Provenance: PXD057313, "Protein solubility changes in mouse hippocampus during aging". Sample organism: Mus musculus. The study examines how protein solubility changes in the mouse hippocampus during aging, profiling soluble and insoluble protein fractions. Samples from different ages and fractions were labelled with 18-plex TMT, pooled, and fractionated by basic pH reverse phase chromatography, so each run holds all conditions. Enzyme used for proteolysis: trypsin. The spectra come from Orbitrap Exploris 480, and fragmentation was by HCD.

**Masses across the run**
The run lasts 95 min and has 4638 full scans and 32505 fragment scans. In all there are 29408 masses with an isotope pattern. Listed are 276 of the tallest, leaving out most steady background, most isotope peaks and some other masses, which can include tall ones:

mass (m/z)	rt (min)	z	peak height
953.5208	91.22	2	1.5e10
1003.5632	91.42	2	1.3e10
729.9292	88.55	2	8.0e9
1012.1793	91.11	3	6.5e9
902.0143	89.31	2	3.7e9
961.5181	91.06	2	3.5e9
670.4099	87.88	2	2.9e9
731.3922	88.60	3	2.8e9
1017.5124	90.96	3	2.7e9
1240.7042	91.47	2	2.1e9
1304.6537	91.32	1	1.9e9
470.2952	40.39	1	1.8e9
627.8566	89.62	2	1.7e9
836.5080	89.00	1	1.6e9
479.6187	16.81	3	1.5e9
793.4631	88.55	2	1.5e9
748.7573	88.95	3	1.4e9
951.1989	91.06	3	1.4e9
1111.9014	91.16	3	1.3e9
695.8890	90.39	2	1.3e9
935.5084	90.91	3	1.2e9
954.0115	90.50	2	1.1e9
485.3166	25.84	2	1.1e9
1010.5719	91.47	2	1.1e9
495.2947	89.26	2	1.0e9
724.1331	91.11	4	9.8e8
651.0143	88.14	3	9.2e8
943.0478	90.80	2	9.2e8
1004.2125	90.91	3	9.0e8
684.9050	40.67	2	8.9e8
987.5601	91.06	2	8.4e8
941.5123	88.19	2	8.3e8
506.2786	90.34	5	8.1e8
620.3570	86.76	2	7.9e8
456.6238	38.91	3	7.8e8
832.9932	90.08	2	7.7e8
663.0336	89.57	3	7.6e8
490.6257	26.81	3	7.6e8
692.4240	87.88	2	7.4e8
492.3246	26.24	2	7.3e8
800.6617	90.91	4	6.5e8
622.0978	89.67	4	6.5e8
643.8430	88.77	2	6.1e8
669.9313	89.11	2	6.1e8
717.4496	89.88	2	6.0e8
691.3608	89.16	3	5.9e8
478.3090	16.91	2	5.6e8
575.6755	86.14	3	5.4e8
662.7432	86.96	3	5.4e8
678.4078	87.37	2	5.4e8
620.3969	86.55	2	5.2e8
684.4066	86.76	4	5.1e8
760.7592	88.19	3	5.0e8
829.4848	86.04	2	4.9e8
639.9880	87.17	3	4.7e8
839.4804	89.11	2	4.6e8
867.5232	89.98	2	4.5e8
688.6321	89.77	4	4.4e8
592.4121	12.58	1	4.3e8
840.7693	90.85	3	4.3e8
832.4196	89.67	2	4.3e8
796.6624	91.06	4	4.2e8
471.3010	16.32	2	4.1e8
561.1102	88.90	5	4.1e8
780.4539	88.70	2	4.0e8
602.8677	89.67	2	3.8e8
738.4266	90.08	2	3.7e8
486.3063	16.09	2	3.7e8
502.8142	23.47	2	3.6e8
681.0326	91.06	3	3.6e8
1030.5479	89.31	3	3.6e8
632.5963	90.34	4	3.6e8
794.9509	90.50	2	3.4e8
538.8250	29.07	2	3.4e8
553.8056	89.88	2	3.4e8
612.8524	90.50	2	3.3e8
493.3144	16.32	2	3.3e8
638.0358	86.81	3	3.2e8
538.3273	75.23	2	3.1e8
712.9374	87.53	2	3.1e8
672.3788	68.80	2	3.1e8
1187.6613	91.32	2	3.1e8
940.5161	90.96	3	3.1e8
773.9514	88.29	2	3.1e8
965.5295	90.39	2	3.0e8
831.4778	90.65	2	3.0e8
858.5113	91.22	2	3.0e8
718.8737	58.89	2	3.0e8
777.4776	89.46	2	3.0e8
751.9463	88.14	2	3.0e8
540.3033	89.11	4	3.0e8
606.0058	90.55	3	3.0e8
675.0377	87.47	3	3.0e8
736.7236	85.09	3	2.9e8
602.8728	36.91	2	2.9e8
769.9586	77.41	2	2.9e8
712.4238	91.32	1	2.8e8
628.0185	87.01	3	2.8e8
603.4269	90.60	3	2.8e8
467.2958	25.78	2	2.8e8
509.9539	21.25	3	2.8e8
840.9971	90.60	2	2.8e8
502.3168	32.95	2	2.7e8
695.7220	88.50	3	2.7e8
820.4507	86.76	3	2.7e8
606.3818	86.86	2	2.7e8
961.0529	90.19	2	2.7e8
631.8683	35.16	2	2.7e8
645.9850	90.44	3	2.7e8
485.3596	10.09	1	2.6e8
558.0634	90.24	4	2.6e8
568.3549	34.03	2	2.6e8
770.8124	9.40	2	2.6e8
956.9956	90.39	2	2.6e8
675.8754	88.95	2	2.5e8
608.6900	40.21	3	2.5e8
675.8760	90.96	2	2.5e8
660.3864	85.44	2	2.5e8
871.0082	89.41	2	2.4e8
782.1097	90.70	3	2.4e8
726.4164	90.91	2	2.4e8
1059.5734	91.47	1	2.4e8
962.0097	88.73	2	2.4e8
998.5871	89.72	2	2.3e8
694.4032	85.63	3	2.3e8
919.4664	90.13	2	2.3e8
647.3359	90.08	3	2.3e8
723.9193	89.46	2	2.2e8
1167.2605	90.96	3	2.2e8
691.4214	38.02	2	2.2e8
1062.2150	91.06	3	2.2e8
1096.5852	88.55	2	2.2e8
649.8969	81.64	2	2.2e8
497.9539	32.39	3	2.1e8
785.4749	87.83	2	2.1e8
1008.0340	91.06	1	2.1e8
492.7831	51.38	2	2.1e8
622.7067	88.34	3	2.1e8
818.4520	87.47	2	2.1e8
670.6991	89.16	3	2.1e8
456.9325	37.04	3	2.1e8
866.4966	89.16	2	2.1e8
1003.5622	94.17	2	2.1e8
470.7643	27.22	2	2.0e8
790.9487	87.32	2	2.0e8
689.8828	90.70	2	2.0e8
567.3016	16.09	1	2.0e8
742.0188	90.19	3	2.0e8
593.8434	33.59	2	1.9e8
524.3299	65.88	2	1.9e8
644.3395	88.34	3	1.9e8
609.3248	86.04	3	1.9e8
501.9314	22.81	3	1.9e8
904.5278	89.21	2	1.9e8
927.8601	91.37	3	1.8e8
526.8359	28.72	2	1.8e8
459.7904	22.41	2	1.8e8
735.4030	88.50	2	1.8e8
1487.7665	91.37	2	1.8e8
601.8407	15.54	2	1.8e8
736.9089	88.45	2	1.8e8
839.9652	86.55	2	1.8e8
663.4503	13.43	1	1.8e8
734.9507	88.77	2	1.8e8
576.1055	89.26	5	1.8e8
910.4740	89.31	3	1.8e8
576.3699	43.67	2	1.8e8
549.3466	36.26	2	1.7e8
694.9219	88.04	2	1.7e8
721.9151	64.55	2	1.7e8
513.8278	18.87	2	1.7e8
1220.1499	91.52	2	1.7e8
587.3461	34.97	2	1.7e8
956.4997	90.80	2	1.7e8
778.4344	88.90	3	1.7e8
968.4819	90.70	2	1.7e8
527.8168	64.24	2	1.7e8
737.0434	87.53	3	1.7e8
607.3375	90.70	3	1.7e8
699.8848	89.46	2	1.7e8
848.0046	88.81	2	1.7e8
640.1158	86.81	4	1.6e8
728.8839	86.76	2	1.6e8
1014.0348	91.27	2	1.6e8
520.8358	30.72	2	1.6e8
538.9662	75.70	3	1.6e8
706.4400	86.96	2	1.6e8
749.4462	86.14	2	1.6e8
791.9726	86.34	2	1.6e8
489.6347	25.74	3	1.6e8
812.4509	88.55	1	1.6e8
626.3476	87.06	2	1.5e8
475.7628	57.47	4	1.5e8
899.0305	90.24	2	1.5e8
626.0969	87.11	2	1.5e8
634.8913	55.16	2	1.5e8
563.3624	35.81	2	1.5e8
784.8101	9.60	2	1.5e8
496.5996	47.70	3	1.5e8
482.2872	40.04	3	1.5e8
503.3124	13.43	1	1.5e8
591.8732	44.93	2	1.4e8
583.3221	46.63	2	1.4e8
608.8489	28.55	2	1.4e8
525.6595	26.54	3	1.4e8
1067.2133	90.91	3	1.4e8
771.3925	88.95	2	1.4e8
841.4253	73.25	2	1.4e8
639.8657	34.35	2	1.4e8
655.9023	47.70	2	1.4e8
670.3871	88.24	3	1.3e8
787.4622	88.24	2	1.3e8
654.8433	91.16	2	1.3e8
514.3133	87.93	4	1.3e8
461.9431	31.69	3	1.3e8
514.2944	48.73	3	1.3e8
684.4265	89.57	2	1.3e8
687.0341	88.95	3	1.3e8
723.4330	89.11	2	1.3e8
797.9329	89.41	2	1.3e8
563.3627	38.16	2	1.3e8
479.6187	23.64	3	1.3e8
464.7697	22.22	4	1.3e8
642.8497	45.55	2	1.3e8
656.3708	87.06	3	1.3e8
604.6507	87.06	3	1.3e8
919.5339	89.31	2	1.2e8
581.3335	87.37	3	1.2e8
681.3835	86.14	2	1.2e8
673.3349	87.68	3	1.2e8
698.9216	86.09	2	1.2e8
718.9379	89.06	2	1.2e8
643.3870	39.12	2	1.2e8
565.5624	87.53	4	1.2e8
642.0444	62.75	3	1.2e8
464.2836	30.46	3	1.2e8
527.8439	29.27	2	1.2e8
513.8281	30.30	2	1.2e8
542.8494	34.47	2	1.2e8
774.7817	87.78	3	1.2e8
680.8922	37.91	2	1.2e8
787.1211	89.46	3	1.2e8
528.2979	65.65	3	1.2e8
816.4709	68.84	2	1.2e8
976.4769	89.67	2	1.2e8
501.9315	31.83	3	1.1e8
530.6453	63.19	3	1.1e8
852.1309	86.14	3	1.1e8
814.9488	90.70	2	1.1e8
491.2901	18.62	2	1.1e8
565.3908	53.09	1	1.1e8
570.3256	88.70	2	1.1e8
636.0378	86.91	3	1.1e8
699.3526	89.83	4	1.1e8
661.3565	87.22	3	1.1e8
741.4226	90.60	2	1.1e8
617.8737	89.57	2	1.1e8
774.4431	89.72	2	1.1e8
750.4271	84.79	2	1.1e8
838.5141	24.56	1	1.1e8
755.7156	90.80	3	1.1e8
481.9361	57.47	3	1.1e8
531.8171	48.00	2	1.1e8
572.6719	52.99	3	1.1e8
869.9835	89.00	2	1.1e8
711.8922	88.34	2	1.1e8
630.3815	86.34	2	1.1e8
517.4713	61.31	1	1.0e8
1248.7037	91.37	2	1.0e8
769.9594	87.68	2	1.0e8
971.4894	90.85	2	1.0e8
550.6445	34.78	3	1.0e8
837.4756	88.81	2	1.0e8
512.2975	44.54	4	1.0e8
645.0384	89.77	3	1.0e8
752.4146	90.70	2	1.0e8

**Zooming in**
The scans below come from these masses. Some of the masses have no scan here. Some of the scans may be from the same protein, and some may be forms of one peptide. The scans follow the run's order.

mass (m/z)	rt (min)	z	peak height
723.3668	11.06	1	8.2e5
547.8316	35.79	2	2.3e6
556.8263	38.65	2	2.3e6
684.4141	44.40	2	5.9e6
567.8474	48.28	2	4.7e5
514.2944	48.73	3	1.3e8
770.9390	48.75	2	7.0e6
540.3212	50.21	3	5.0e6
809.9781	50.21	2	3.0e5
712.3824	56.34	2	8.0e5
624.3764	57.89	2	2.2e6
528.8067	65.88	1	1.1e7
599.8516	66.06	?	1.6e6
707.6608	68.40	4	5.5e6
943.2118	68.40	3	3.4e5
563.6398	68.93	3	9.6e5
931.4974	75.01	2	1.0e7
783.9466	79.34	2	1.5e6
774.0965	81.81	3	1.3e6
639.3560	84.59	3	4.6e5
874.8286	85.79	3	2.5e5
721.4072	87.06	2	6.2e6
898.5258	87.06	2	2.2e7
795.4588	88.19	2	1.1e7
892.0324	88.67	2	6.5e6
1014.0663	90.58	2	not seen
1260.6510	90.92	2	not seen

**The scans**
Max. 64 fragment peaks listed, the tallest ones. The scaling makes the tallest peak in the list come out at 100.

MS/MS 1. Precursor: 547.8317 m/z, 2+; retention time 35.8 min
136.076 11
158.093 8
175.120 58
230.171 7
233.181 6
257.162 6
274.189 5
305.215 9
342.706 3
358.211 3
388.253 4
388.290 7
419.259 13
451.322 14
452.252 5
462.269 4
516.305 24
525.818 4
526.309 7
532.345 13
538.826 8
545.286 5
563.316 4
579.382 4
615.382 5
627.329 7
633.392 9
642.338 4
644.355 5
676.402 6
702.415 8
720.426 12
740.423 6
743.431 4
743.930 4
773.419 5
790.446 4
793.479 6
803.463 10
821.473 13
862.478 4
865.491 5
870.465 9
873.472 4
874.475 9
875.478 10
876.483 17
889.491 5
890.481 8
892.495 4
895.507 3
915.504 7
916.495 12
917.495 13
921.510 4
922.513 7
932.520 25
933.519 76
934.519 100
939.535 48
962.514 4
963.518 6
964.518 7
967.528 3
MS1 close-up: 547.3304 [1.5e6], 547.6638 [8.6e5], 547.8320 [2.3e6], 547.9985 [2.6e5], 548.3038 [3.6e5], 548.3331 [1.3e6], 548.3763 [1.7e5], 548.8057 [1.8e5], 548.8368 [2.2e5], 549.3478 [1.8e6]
Shortlist: {"(tmtpro)-NLTSTVR": 0.99}
Peak identities:
175.120 y1
274.189 y2
462.269 y4
563.316 y5
676.402 y6
419.259 b1
532.345 b2
633.392 b3
720.426 b4
821.473 b5
158.093 y1-NH3
257.162 y2-NH3
358.211 y3-NH3
615.382 b3-H2O
702.415 b4-H2O
803.463 b5-H2O
793.479 a5
538.826 precursor-H2O²⁺
305.215 whole tag

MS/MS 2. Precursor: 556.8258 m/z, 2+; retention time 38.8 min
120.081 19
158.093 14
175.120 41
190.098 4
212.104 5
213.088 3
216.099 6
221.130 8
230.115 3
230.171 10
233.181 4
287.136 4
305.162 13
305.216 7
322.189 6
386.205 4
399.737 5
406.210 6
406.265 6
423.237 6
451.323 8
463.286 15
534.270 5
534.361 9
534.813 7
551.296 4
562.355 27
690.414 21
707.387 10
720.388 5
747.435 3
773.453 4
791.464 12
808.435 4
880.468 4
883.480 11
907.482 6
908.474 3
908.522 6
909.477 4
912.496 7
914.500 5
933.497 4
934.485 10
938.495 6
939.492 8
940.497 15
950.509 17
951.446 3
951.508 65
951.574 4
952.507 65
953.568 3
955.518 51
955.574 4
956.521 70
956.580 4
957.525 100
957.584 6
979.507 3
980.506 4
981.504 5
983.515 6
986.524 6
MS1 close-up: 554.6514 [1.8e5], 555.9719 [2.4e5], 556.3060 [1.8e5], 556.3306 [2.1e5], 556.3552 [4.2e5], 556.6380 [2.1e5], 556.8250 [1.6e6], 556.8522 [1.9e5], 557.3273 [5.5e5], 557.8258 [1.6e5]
Shortlist: {"(tmtpro)-TGVQTFR": 0.99}
Peak identities:
175.120 y1
322.189 y2
423.237 y3
551.296 y4
707.387 y6
406.265 b1
463.286 b2
562.355 b3
690.414 b4
791.464 b5
158.093 y1-NH3
305.162 y2-NH3
406.210 y3-NH3
534.270 y4-NH3
773.453 b5-H2O
534.361 a3
386.205 internal-GVQT
120.081 immonium F
305.216 whole tag

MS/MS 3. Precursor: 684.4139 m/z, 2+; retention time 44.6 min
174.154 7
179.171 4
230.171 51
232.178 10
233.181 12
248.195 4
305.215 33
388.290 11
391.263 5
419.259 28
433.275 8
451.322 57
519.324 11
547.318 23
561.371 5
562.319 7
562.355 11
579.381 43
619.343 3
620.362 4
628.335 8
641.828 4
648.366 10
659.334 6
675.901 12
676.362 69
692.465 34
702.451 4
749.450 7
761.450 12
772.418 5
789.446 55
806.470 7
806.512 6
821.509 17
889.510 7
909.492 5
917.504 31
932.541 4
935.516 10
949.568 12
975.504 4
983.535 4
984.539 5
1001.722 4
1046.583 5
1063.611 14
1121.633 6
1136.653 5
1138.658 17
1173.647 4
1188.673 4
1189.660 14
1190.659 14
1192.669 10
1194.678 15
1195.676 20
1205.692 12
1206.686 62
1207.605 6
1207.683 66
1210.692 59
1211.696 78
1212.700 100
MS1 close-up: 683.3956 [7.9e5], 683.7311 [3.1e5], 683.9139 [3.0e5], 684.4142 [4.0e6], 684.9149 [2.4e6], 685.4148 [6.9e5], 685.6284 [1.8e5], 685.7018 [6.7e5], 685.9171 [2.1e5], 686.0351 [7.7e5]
Shortlist: {"(tmtpro)-QEGGLQK(tmtpro)": 0.80}
Peak identities:
451.322 y1
579.381 y2
692.465 y3
806.512 y5
433.275 b1
562.319 b2
619.343 b3
676.362 b4
789.446 b5
917.504 b6
561.371 y2-H2O
562.355 y2-NH3
659.334 b4-NH3
772.418 b5-NH3
648.366 a4
761.450 a5
889.510 a6
675.901 precursor-NH3²⁺
305.215 whole tag

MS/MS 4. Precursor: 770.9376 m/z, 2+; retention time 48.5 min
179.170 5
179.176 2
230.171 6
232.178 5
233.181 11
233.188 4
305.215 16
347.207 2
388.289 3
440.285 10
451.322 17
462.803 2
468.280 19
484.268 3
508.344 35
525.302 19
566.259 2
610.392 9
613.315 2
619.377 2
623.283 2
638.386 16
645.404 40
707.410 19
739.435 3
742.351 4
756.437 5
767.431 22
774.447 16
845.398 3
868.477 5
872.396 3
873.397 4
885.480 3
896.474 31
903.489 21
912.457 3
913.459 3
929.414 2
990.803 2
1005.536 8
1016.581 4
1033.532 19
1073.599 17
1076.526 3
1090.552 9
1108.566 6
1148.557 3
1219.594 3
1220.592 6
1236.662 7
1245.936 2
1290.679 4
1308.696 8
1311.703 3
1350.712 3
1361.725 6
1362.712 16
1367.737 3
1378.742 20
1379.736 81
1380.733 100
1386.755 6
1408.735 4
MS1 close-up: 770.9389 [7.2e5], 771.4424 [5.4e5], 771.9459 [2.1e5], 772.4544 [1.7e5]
Shortlist: {"(tmtpro)-YGIEEHGK(tmtpro)": 0.99}
Peak identities:
451.322 y1
508.344 y2
645.404 y3
774.447 y4
903.489 y5
1016.581 y6
1073.599 y7
468.280 b1
525.302 b2
638.386 b3
767.431 b4
896.474 b5
1033.532 b6
1090.552 b7
756.437 y4-H2O
885.480 y5-H2O
440.285 a1
610.392 a3
739.435 a4
868.477 a5
1005.536 a6
305.215 whole tag

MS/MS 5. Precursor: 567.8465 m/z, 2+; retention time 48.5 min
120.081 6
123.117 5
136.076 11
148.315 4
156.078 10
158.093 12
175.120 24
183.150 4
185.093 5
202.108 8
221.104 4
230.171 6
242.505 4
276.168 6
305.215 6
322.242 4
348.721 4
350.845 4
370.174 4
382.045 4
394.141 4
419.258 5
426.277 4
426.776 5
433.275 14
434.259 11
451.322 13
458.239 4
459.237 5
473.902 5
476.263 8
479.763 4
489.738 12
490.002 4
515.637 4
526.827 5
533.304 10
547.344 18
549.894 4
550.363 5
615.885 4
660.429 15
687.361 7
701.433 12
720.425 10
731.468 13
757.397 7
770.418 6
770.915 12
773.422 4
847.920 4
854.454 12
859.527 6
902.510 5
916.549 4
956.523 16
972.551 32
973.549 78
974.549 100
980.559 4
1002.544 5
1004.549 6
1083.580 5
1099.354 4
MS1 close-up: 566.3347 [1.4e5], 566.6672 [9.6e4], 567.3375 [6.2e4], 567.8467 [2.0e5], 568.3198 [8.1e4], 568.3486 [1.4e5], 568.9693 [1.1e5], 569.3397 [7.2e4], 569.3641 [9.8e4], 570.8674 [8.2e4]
Shortlist: {"(tmtpro)-ELIAQTR": 0.40, "(tmtpro)-EILAQTR": 0.40}
Peak identities (first sequence):
175.120 y1
276.168 y2
701.433 y6
434.259 b1
547.344 b2
660.429 b3
731.468 b4
859.527 b5
158.093 y1-NH3
458.239 y4-NH3
305.215 whole tag

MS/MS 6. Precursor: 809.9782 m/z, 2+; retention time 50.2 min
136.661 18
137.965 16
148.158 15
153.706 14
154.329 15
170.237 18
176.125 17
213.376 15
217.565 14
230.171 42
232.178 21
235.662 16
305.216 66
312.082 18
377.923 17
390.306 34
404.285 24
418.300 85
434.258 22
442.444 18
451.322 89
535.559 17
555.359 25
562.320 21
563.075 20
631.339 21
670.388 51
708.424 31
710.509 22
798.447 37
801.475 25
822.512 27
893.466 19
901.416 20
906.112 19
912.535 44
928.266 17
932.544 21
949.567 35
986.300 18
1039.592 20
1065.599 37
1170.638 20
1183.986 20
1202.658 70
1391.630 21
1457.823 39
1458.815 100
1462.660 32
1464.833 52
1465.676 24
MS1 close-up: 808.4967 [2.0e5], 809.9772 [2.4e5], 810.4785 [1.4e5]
Shortlist: {"(tmtpro)-IHDQIQEK(tmtpro)": 0.98}
Peak identities:
451.322 y1
708.424 y3
949.567 y5
418.300 b1
555.359 b2
670.388 b3
798.447 b4
1039.592 b6
932.544 y5-NH3
390.306 a1
305.216 whole tag

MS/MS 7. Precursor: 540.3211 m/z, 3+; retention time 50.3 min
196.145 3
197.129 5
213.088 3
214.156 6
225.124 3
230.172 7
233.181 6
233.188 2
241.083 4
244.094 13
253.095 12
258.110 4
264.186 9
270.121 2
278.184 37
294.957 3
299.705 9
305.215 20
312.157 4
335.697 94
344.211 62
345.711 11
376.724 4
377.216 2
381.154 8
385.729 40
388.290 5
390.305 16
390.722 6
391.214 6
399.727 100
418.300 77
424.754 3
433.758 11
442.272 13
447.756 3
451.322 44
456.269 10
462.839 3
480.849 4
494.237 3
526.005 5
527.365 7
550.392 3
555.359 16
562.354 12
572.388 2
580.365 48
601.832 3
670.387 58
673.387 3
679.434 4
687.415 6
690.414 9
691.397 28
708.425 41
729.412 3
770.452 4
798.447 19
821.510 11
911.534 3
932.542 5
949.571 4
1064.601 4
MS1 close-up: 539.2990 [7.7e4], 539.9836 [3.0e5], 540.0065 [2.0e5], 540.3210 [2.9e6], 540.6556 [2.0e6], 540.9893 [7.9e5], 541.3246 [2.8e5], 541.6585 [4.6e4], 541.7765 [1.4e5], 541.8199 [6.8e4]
The same neutral mass as scan 6, in a different charge state and at about the same time. The peaks in common include that scan's b1, b2, b3, b4, y1, y3 and y5.
Shortlist: {"(tmtpro)-IHDQIQEK(tmtpro)": 0.99}
Peak identities:
451.322 y1
580.365 y2
708.425 y3
821.510 y4
949.571 y5
1064.601 y6
418.300 b1
555.359 b2
278.184 b2²⁺
670.387 b3
335.697 b3²⁺
798.447 b4
399.727 b4²⁺
911.534 b5
456.269 b5²⁺
562.354 y2-H2O
690.414 y3-H2O
691.397 y3-NH3
345.711 y3-H2O²⁺
932.542 y5-NH3
390.722 b4-H2O²⁺
391.214 b4-NH3²⁺
447.756 b5-NH3²⁺
390.305 a1
527.365 a2
770.452 a4
244.094 internal-DQ
253.095 internal-HD
258.110 internal-QE
381.154 internal-HDQ
494.237 internal-HDQI
305.215 whole tag

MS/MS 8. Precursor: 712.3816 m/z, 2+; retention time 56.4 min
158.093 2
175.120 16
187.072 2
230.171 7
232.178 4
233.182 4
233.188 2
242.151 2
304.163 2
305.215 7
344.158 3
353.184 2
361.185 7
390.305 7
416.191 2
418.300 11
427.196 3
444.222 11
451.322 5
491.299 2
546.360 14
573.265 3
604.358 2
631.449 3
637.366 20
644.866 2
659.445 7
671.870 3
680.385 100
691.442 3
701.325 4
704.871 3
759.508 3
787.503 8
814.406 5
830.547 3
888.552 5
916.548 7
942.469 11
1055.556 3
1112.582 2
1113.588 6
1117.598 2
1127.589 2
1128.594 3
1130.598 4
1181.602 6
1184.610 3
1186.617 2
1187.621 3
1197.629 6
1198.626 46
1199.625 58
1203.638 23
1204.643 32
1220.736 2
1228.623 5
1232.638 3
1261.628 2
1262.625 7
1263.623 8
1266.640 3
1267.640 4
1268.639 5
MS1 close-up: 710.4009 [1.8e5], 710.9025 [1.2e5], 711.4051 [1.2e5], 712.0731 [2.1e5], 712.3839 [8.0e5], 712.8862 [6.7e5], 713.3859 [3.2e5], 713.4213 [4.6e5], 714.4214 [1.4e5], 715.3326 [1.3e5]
Shortlist: {"(tmtpro)-IQLQEM(ox)GER": 0.99}
Peak identities:
175.120 y1
304.163 y2
361.185 y3
418.300 b1
546.360 b2
659.445 b3
787.503 b4
916.548 b5
158.093 y1-NH3
344.158 y3-NH3
444.222 y4-CH4SO
573.265 y5-CH4SO
701.325 y6-CH4SO
814.406 y7-CH4SO
942.469 y8-CH4SO
390.305 a1
631.449 a3
759.508 a4
888.552 a5
680.385 precursor-CH4SO²⁺
305.215 whole tag

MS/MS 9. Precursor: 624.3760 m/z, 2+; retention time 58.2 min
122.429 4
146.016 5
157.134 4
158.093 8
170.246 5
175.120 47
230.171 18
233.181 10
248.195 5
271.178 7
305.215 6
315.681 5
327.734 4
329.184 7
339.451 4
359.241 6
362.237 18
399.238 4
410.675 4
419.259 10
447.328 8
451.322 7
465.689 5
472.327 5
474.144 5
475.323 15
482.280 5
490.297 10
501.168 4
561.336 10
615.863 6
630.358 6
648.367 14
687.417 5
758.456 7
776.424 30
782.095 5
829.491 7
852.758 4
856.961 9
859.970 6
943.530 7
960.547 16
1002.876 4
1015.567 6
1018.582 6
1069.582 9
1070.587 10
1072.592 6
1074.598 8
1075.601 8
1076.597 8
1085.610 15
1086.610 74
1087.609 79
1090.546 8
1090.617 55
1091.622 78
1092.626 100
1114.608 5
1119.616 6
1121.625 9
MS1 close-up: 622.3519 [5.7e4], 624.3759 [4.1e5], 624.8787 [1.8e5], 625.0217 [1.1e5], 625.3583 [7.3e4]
Shortlist: {"(tmtpro)-NAASQLAIR": 0.99}
Peak identities:
175.120 y1
359.241 y3
472.327 y4
687.417 y6
758.456 y7
829.491 y8
419.259 b1
490.297 b2
561.336 b3
648.367 b4
776.424 b5
960.547 b7
158.093 y1-NH3
271.178 y2-NH3
630.358 b4-H2O
615.863 precursor-NH3²⁺
329.184 internal-SQL
305.215 whole tag

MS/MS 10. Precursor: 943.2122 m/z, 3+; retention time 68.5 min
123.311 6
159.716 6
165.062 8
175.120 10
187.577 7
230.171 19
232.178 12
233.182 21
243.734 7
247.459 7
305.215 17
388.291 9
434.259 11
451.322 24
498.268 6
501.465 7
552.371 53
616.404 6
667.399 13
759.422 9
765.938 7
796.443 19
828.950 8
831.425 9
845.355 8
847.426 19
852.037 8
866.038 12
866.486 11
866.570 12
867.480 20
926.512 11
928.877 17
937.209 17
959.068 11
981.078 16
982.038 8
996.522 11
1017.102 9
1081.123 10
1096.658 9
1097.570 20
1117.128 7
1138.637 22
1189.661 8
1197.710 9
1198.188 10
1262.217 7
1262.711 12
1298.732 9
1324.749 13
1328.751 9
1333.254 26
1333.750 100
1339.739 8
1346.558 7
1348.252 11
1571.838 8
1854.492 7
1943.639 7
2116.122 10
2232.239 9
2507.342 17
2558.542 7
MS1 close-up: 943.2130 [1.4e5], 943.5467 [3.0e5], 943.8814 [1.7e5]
Shortlist: {"(tmtpro)-EK(tmtpro)TETTK(tmtpro)TEAEDTK(tmtpro)": 0.99}
Peak identities:
451.322 y1
552.371 y2
667.399 y3
796.443 y4
867.480 y5
996.522 y6
1097.570 y7
866.486 y10²⁺
434.259 b1
866.570 b2
1096.658 b4
1197.710 b5
866.038 b7²⁺
981.078 b9²⁺
1081.123 b11²⁺
1138.637 b12²⁺
937.209 precursor-H2O³⁺
305.215 whole tag

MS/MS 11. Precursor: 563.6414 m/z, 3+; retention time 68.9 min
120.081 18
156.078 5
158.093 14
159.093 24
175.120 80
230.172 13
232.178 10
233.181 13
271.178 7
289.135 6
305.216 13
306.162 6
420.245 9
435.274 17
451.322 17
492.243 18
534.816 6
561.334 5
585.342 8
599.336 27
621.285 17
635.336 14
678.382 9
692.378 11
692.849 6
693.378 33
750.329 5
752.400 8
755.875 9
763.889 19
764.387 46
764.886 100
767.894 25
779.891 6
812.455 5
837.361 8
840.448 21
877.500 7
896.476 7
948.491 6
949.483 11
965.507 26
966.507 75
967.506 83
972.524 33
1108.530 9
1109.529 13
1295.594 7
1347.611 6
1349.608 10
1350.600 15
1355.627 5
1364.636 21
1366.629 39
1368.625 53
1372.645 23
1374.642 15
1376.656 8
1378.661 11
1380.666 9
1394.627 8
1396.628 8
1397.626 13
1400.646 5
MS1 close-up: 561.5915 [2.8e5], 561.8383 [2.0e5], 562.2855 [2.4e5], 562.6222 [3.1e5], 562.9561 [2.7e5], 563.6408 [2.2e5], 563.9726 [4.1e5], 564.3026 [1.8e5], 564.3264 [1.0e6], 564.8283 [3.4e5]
Shortlist: {"(tmtpro)-DK(tmtpro)SEEWMR": 0.99}
Peak identities:
175.120 y1
306.162 y2
492.243 y3
621.285 y4
750.329 y5
837.361 y6
635.336 y7²⁺
420.245 b1
534.816 b4²⁺
599.336 b5²⁺
692.378 b6²⁺
158.093 y1-NH3
289.135 y2-NH3
159.093 immonium W
305.216 whole tag

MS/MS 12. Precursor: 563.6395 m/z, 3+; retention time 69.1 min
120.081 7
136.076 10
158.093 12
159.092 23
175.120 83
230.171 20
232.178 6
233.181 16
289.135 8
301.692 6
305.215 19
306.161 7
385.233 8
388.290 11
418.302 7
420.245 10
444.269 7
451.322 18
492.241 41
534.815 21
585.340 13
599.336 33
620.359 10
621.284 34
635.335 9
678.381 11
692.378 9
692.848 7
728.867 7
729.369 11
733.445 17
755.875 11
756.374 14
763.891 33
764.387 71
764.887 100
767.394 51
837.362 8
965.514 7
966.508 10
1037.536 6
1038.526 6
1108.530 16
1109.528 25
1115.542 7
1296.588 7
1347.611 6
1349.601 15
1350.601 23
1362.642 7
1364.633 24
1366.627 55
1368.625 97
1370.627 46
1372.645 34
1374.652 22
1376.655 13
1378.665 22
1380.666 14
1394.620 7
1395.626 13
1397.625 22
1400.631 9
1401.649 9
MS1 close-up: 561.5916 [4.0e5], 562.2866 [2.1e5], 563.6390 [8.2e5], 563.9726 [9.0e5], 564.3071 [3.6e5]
The same precursor as scan 11 and at about the same time. The peaks in common include scan 11's b5²⁺, b6²⁺, y1, y2, y3, y4, y6 and y7²⁺.
Shortlist: {"(tmtpro)-DK(tmtpro)SEEWMR": 0.99}
Peak identities:
175.120 y1
306.161 y2
492.241 y3
621.284 y4
837.362 y6
635.335 y7²⁺
420.245 b1
534.815 b4²⁺
599.336 b5²⁺
692.378 b6²⁺
158.093 y1-NH3
289.135 y2-NH3
159.092 immonium W
305.215 whole tag

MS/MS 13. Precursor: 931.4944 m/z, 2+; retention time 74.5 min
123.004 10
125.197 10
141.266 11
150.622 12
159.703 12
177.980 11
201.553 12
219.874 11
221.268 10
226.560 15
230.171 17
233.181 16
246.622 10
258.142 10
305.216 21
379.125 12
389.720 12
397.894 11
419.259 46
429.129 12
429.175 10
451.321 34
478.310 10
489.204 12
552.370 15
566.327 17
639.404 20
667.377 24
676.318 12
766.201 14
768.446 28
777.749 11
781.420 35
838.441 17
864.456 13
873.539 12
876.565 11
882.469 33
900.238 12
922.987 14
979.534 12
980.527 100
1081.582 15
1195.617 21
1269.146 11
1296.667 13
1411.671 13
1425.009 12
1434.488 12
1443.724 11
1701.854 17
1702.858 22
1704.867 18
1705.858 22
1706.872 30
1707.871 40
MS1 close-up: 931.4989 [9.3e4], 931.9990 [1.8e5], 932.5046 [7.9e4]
Shortlist: {"(tmtpro)-NFTNTPDESTK(tmtpro)": 0.99}
Peak identities:
451.321 y1
552.370 y2
639.404 y3
768.446 y4
980.527 y6
1081.582 y7
1195.617 y8
1296.667 y9
1443.724 y10
419.259 b1
566.327 b2
667.377 b3
781.420 b4
882.469 b5
1411.671 b10
864.456 b5-H2O
922.987 precursor-NH3²⁺
305.216 whole tag

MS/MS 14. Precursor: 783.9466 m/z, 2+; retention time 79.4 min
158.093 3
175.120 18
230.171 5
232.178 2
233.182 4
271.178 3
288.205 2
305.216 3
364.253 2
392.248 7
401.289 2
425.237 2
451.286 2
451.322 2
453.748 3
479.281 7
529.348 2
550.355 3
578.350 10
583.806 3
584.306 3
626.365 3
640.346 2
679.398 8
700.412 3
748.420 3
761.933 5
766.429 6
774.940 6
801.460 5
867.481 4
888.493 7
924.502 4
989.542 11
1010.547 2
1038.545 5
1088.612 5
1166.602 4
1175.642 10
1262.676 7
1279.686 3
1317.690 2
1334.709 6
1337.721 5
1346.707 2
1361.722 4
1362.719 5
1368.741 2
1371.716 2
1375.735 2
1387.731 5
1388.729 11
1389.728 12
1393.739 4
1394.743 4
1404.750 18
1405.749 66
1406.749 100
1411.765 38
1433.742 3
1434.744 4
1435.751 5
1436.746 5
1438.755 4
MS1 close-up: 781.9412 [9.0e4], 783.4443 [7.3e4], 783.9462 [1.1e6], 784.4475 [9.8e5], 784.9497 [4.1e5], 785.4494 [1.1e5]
Shortlist: {"(tmtpro)-SSVTSTGNQLLR": 0.99}
Peak identities:
175.120 y1
288.205 y2
401.289 y3
529.348 y4
700.412 y6
801.460 y7
888.493 y8
989.542 y9
1088.612 y10
1175.642 y11
392.248 b1
479.281 b2
578.350 b3
679.398 b4
766.429 b5
867.481 b6
924.502 b7
1038.545 b8
1166.602 b9
1279.686 b10
158.093 y1-NH3
271.178 y2-NH3
626.365 y5-NH3
748.420 b5-H2O
1375.735 b11-NH3
364.253 a1
451.286 a2
550.355 a3
1010.547 a8
774.940 precursor-H2O²⁺
305.216 whole tag

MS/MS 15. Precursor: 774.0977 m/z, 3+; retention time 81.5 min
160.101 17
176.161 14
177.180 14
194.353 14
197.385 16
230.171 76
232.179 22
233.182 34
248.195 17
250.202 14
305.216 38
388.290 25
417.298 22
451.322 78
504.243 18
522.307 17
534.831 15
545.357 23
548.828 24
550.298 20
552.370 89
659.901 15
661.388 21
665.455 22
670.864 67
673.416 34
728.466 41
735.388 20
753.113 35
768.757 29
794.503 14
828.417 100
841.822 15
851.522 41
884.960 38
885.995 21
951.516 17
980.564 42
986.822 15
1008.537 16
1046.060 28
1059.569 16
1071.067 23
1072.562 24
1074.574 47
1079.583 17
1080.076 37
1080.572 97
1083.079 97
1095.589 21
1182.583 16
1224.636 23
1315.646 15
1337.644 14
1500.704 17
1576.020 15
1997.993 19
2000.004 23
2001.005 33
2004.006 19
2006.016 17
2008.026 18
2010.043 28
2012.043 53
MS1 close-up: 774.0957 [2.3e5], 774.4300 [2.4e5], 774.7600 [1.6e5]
Shortlist: {"(tmtpro)-NMNK(tmtpro)EDEGEITK(tmtpro)": 0.99}
Peak identities:
451.322 y1
552.370 y2
665.455 y3
794.503 y4
851.522 y5
980.564 y6
1095.589 y7
1224.636 y8
885.995 y10²⁺
951.516 y11²⁺
550.298 b2
548.828 b4²⁺
670.864 b6²⁺
735.388 b7²⁺
828.417 b9²⁺
884.960 b10²⁺
522.307 a2
305.216 whole tag

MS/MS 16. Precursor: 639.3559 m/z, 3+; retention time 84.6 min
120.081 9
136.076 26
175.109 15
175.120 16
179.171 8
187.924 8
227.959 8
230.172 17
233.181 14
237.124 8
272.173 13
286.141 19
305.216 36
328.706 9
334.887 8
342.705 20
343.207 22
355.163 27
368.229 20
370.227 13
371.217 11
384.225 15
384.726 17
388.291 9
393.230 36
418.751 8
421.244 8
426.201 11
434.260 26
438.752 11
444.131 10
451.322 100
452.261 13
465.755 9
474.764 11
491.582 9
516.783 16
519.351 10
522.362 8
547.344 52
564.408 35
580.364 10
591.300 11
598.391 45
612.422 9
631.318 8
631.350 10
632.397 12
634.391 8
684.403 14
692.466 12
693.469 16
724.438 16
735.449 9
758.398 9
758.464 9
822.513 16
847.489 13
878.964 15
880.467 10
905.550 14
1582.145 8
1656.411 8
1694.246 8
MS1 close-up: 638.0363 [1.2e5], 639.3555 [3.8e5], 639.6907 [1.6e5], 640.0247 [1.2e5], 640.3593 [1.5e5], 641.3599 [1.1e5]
Shortlist: {"(tmtpro)-EIHTYM(ox)EQLK(tmtpro)": 0.99}
Peak identities:
451.322 y1
564.408 y2
692.466 y3
434.260 b1
547.344 b2
684.403 b3
342.705 b3²⁺
393.230 b4²⁺
474.764 b5²⁺
384.225 b4-H2O²⁺
465.755 b5-H2O²⁺
519.351 a2
136.076 immonium Y
305.216 whole tag

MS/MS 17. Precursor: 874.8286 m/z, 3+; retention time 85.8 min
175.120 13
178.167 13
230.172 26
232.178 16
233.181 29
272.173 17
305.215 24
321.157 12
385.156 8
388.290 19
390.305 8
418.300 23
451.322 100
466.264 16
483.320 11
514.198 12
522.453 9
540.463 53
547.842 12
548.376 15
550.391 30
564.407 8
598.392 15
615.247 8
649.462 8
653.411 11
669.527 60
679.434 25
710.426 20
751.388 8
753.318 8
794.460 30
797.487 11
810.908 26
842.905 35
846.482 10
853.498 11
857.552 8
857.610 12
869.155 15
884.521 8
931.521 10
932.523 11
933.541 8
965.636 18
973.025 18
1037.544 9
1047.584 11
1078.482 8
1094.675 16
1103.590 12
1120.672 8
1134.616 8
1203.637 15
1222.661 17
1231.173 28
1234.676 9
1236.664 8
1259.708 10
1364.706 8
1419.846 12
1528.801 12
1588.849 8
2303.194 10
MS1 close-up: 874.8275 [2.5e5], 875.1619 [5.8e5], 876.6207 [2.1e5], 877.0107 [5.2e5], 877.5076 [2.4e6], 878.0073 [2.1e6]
Shortlist: {"(tmtpro)-IK(tmtpro)DEPIDTGNHDEVK(tmtpro)": 0.99}
Peak identities:
451.322 y1
550.391 y2
679.434 y3
794.460 y4
931.521 y5
466.264 y5²⁺
1203.637 y8
1528.801 y11
418.300 b1
965.636 b3
483.320 b3²⁺
1094.675 b4
547.842 b4²⁺
1419.846 b7
710.426 b7²⁺
846.482 b10²⁺
390.305 a1
869.155 precursor-NH3³⁺
305.215 whole tag
932.523 y5 M+1

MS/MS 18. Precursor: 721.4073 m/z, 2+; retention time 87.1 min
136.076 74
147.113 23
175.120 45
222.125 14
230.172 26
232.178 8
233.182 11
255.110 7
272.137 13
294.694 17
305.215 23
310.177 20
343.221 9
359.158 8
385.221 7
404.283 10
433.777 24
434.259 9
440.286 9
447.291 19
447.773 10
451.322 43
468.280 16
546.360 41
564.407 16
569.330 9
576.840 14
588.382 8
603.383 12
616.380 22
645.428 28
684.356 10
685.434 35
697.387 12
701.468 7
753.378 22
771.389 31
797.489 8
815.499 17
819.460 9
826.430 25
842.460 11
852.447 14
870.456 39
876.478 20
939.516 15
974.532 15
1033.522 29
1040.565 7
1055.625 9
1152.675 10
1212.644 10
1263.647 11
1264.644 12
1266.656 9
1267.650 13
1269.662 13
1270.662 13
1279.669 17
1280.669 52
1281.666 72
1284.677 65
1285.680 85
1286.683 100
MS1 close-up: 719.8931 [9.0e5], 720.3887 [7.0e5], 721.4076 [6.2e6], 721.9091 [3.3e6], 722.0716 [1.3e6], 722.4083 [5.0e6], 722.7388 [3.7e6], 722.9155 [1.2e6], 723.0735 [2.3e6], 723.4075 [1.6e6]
Shortlist: {"(tmtpro)-YTQELTLNR": 0.99}
Peak identities:
175.120 y1
616.380 y5
974.532 y8
468.280 b1
569.330 b2
697.387 b3
826.430 b4
939.516 b5
1040.565 b6
272.137 y2-NH3
385.221 y3-NH3
440.286 a1
136.076 immonium Y
305.215 whole tag

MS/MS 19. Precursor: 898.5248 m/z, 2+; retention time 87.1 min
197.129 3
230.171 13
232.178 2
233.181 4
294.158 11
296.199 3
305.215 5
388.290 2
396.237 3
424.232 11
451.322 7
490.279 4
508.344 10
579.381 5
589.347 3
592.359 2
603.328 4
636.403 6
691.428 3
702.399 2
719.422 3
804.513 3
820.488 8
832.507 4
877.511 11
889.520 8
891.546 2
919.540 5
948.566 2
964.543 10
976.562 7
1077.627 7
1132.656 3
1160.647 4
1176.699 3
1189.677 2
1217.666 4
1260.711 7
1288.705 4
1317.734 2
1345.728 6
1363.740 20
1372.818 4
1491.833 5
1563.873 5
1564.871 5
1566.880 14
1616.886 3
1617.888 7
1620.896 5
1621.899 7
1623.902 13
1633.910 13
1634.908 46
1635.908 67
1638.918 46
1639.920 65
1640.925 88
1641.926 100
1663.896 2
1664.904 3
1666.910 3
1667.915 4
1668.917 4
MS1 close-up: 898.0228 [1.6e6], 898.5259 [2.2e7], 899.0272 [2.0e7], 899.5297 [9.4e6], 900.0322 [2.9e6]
Shortlist: {"(ac)-AGPRPVVLSGPSGAGK(tmtpro)": 0.99}
Peak identities:
451.322 y1
508.344 y2
579.381 y3
636.403 y4
820.488 y6
877.511 y7
964.543 y8
1077.627 y9
1176.699 y10
1372.818 y12
424.232 b4
719.422 b7
832.507 b8
919.540 b9
976.562 b10
1160.647 b12
1217.666 b13
1288.705 b14
1345.728 b15
603.328 b6-NH3
702.399 b7-NH3
396.237 a4
691.428 a7
804.513 a8
891.546 a9
948.566 a10
1132.656 a12
1189.677 a13
1260.711 a14
1317.734 a15
889.520 precursor-H2O²⁺
305.215 whole tag

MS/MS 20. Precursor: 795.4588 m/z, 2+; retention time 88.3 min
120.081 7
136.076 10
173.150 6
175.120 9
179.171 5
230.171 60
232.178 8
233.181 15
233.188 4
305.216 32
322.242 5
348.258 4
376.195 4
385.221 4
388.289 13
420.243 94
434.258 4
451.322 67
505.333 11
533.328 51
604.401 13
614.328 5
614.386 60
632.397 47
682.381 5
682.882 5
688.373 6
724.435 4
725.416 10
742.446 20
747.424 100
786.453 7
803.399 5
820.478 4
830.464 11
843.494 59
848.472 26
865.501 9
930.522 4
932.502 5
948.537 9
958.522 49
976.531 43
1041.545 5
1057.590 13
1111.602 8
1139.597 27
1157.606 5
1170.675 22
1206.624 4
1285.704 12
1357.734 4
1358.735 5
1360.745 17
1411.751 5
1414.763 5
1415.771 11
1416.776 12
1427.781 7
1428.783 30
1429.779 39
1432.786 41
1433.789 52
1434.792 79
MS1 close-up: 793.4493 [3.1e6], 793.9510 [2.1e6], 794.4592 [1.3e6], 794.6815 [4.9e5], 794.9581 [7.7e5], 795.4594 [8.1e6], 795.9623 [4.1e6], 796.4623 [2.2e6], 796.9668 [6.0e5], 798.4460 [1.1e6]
Shortlist: {"(tmtpro)-DLVDTQYK(tmtpro)": 0.99}
Peak identities:
451.322 y1
614.386 y2
742.446 y3
843.494 y4
958.522 y5
1057.590 y6
1170.675 y7
420.243 b1
533.328 b2
632.397 b3
747.424 b4
848.472 b5
976.531 b6
1139.597 b7
724.435 y3-H2O
725.416 y3-NH3
830.464 b5-H2O
505.333 a2
604.401 a3
820.478 a5
948.537 a6
1111.602 a7
786.453 precursor-H2O²⁺
136.076 immonium Y
305.216 whole tag

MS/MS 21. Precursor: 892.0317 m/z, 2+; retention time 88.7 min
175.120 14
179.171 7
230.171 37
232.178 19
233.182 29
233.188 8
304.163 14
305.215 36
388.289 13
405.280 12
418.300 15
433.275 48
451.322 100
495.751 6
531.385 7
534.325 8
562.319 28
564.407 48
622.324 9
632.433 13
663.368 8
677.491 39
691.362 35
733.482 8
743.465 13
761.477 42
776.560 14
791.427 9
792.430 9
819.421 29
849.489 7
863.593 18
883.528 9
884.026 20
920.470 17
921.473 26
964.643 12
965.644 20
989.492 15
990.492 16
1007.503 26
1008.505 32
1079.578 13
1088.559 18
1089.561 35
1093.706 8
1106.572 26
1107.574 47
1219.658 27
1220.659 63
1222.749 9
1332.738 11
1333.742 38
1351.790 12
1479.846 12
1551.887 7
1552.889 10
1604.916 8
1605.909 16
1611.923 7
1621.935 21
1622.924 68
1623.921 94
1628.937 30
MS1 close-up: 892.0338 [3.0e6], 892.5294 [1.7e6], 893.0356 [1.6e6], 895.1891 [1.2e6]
Shortlist: {"(tmtpro)-QEEQTSVLLK(tmtpro)": 0.99}
Peak identities:
451.322 y1
564.407 y2
677.491 y3
776.560 y4
863.593 y5
964.643 y6
433.275 b1
562.319 b2
691.362 b3
819.421 b4
920.470 b5
1007.503 b6
1106.572 b7
1219.658 b8
1332.738 b9
989.492 b6-H2O
1088.559 b7-H2O
405.280 a1
534.325 a2
663.368 a3
791.427 a4
305.215 whole tag
990.492 b6-H2O M+1
1008.505 b6 M+1

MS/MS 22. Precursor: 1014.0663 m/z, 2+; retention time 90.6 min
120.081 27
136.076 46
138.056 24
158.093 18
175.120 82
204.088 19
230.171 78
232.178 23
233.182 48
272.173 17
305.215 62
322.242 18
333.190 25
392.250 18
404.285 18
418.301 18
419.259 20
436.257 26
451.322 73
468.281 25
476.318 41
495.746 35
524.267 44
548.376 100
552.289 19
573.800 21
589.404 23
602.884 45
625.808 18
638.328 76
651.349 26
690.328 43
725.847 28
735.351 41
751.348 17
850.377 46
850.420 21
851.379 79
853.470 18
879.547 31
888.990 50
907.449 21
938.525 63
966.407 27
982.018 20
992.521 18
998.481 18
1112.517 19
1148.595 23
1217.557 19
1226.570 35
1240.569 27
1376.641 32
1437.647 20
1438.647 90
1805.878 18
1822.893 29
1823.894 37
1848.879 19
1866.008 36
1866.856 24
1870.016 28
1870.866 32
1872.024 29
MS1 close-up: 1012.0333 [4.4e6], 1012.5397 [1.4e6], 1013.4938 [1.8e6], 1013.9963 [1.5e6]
Shortlist: {"(tmtpro)-SSENANIQPNPGLILR": 0.90}
Peak identities:
175.120 y1
879.547 y8
392.250 b1
907.449 b6
1148.595 b8
158.093 y1-NH3
305.215 whole tag

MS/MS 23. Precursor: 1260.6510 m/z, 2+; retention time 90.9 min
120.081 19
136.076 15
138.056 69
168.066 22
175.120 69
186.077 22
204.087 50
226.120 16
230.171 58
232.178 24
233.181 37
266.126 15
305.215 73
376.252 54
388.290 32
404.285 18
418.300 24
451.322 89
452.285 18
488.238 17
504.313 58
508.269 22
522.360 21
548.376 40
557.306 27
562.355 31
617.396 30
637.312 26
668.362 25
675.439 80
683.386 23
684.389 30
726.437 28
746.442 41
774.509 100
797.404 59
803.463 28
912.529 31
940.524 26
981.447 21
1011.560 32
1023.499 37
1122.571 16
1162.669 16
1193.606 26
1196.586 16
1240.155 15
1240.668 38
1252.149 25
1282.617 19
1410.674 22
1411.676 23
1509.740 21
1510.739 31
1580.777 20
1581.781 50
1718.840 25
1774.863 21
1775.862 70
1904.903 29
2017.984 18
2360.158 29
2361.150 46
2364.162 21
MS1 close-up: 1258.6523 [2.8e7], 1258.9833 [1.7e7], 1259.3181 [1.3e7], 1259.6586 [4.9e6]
Shortlist: {"(tmtpro)-AQLEGHAVQSTLQSEEWFR": 0.99}
Peak identities:
175.120 y1
508.269 y3
637.312 y4
981.447 y7
1282.617 y10
1410.674 y11
1509.740 y12
1580.777 y13
1774.863 y15
376.252 b1
504.313 b2
617.396 b3
746.442 b4
803.463 b5
940.524 b6
1011.560 b7
912.529 a6
266.126 internal-GHA
120.081 immonium F
305.215 whole tag
1411.676 y11 M+1
1510.739 y12 M+1

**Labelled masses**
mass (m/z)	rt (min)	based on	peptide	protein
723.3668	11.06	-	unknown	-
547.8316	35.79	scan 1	(tmtpro)-NLTSTVR	Syne1
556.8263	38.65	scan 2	(tmtpro)-TGVQTFR	Copa
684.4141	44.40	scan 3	(tmtpro)-QEGGLQK(tmtpro) (uncertain)	Syne1, if the peptide is right
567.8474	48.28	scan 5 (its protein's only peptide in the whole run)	(tmtpro)-ELIAQTR (only a guess)	Lama4, if the peptide is right (rests on one peptide)
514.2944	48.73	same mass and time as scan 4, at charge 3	(tmtpro)-YGIEEHGK(tmtpro)	Gja1
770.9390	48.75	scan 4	(tmtpro)-YGIEEHGK(tmtpro)	Gja1
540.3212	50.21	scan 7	(tmtpro)-IHDQIQEK(tmtpro)	Syne1
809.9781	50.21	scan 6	(tmtpro)-IHDQIQEK(tmtpro)	Syne1
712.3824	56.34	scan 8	(tmtpro)-IQLQEM(ox)GER	Syne1
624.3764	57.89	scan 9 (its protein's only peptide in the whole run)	(tmtpro)-NAASQLAIR	Mrpl45 (rests on one peptide)
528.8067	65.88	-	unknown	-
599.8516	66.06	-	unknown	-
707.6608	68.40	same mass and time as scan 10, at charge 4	(tmtpro)-EK(tmtpro)TETTK(tmtpro)TEAEDTK(tmtpro)	Nefh
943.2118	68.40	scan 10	(tmtpro)-EK(tmtpro)TETTK(tmtpro)TEAEDTK(tmtpro)	Nefh
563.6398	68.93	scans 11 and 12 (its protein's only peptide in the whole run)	(tmtpro)-DK(tmtpro)SEEWMR	Tbk1 (rests on one peptide)
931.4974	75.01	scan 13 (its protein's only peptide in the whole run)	(tmtpro)-NFTNTPDESTK(tmtpro)	Impact (rests on one peptide)
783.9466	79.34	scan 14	(tmtpro)-SSVTSTGNQLLR	Syne1
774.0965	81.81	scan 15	(tmtpro)-NMNK(tmtpro)EDEGEITK(tmtpro)	Tnc
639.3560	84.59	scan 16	(tmtpro)-EIHTYM(ox)EQLK(tmtpro)	Syne1
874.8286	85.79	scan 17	(tmtpro)-IK(tmtpro)DEPIDTGNHDEVK(tmtpro)	Syne1
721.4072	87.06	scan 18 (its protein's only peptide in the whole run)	(tmtpro)-YTQELTLNR	Itga6 (rests on one peptide)
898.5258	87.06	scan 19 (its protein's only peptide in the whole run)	(ac)-AGPRPVVLSGPSGAGK(tmtpro)	Guk1 (rests on one peptide)
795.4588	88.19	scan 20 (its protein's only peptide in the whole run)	(tmtpro)-DLVDTQYK(tmtpro)	Wdfy3 (rests on one peptide)
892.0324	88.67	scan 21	(tmtpro)-QEEQTSVLLK(tmtpro)	Syne1
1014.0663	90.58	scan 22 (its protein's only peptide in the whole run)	(tmtpro)-SSENANIQPNPGLILR	Med24 (rests on one peptide)
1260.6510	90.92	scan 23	(tmtpro)-AQLEGHAVQSTLQSEEWFR	Nefh

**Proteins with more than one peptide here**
- Scans 1, 6, 7, 8, 14, 16, 17 and 21: 7 peptides of Nesprin-1 (Syne1, Q6ZWR6). These scans cover residues 1150-1164, 3787-3803, 5407-5414, 6860-6871, 7261-7270 and 7837-7845 of its 8799 residues. Scan 3 may belong here too.
- Scans 10 and 23: 2 peptides of Neurofilament heavy polypeptide (Nefh, P19246). These scans cover residues 274-292 and 983-996 of its 1090 residues.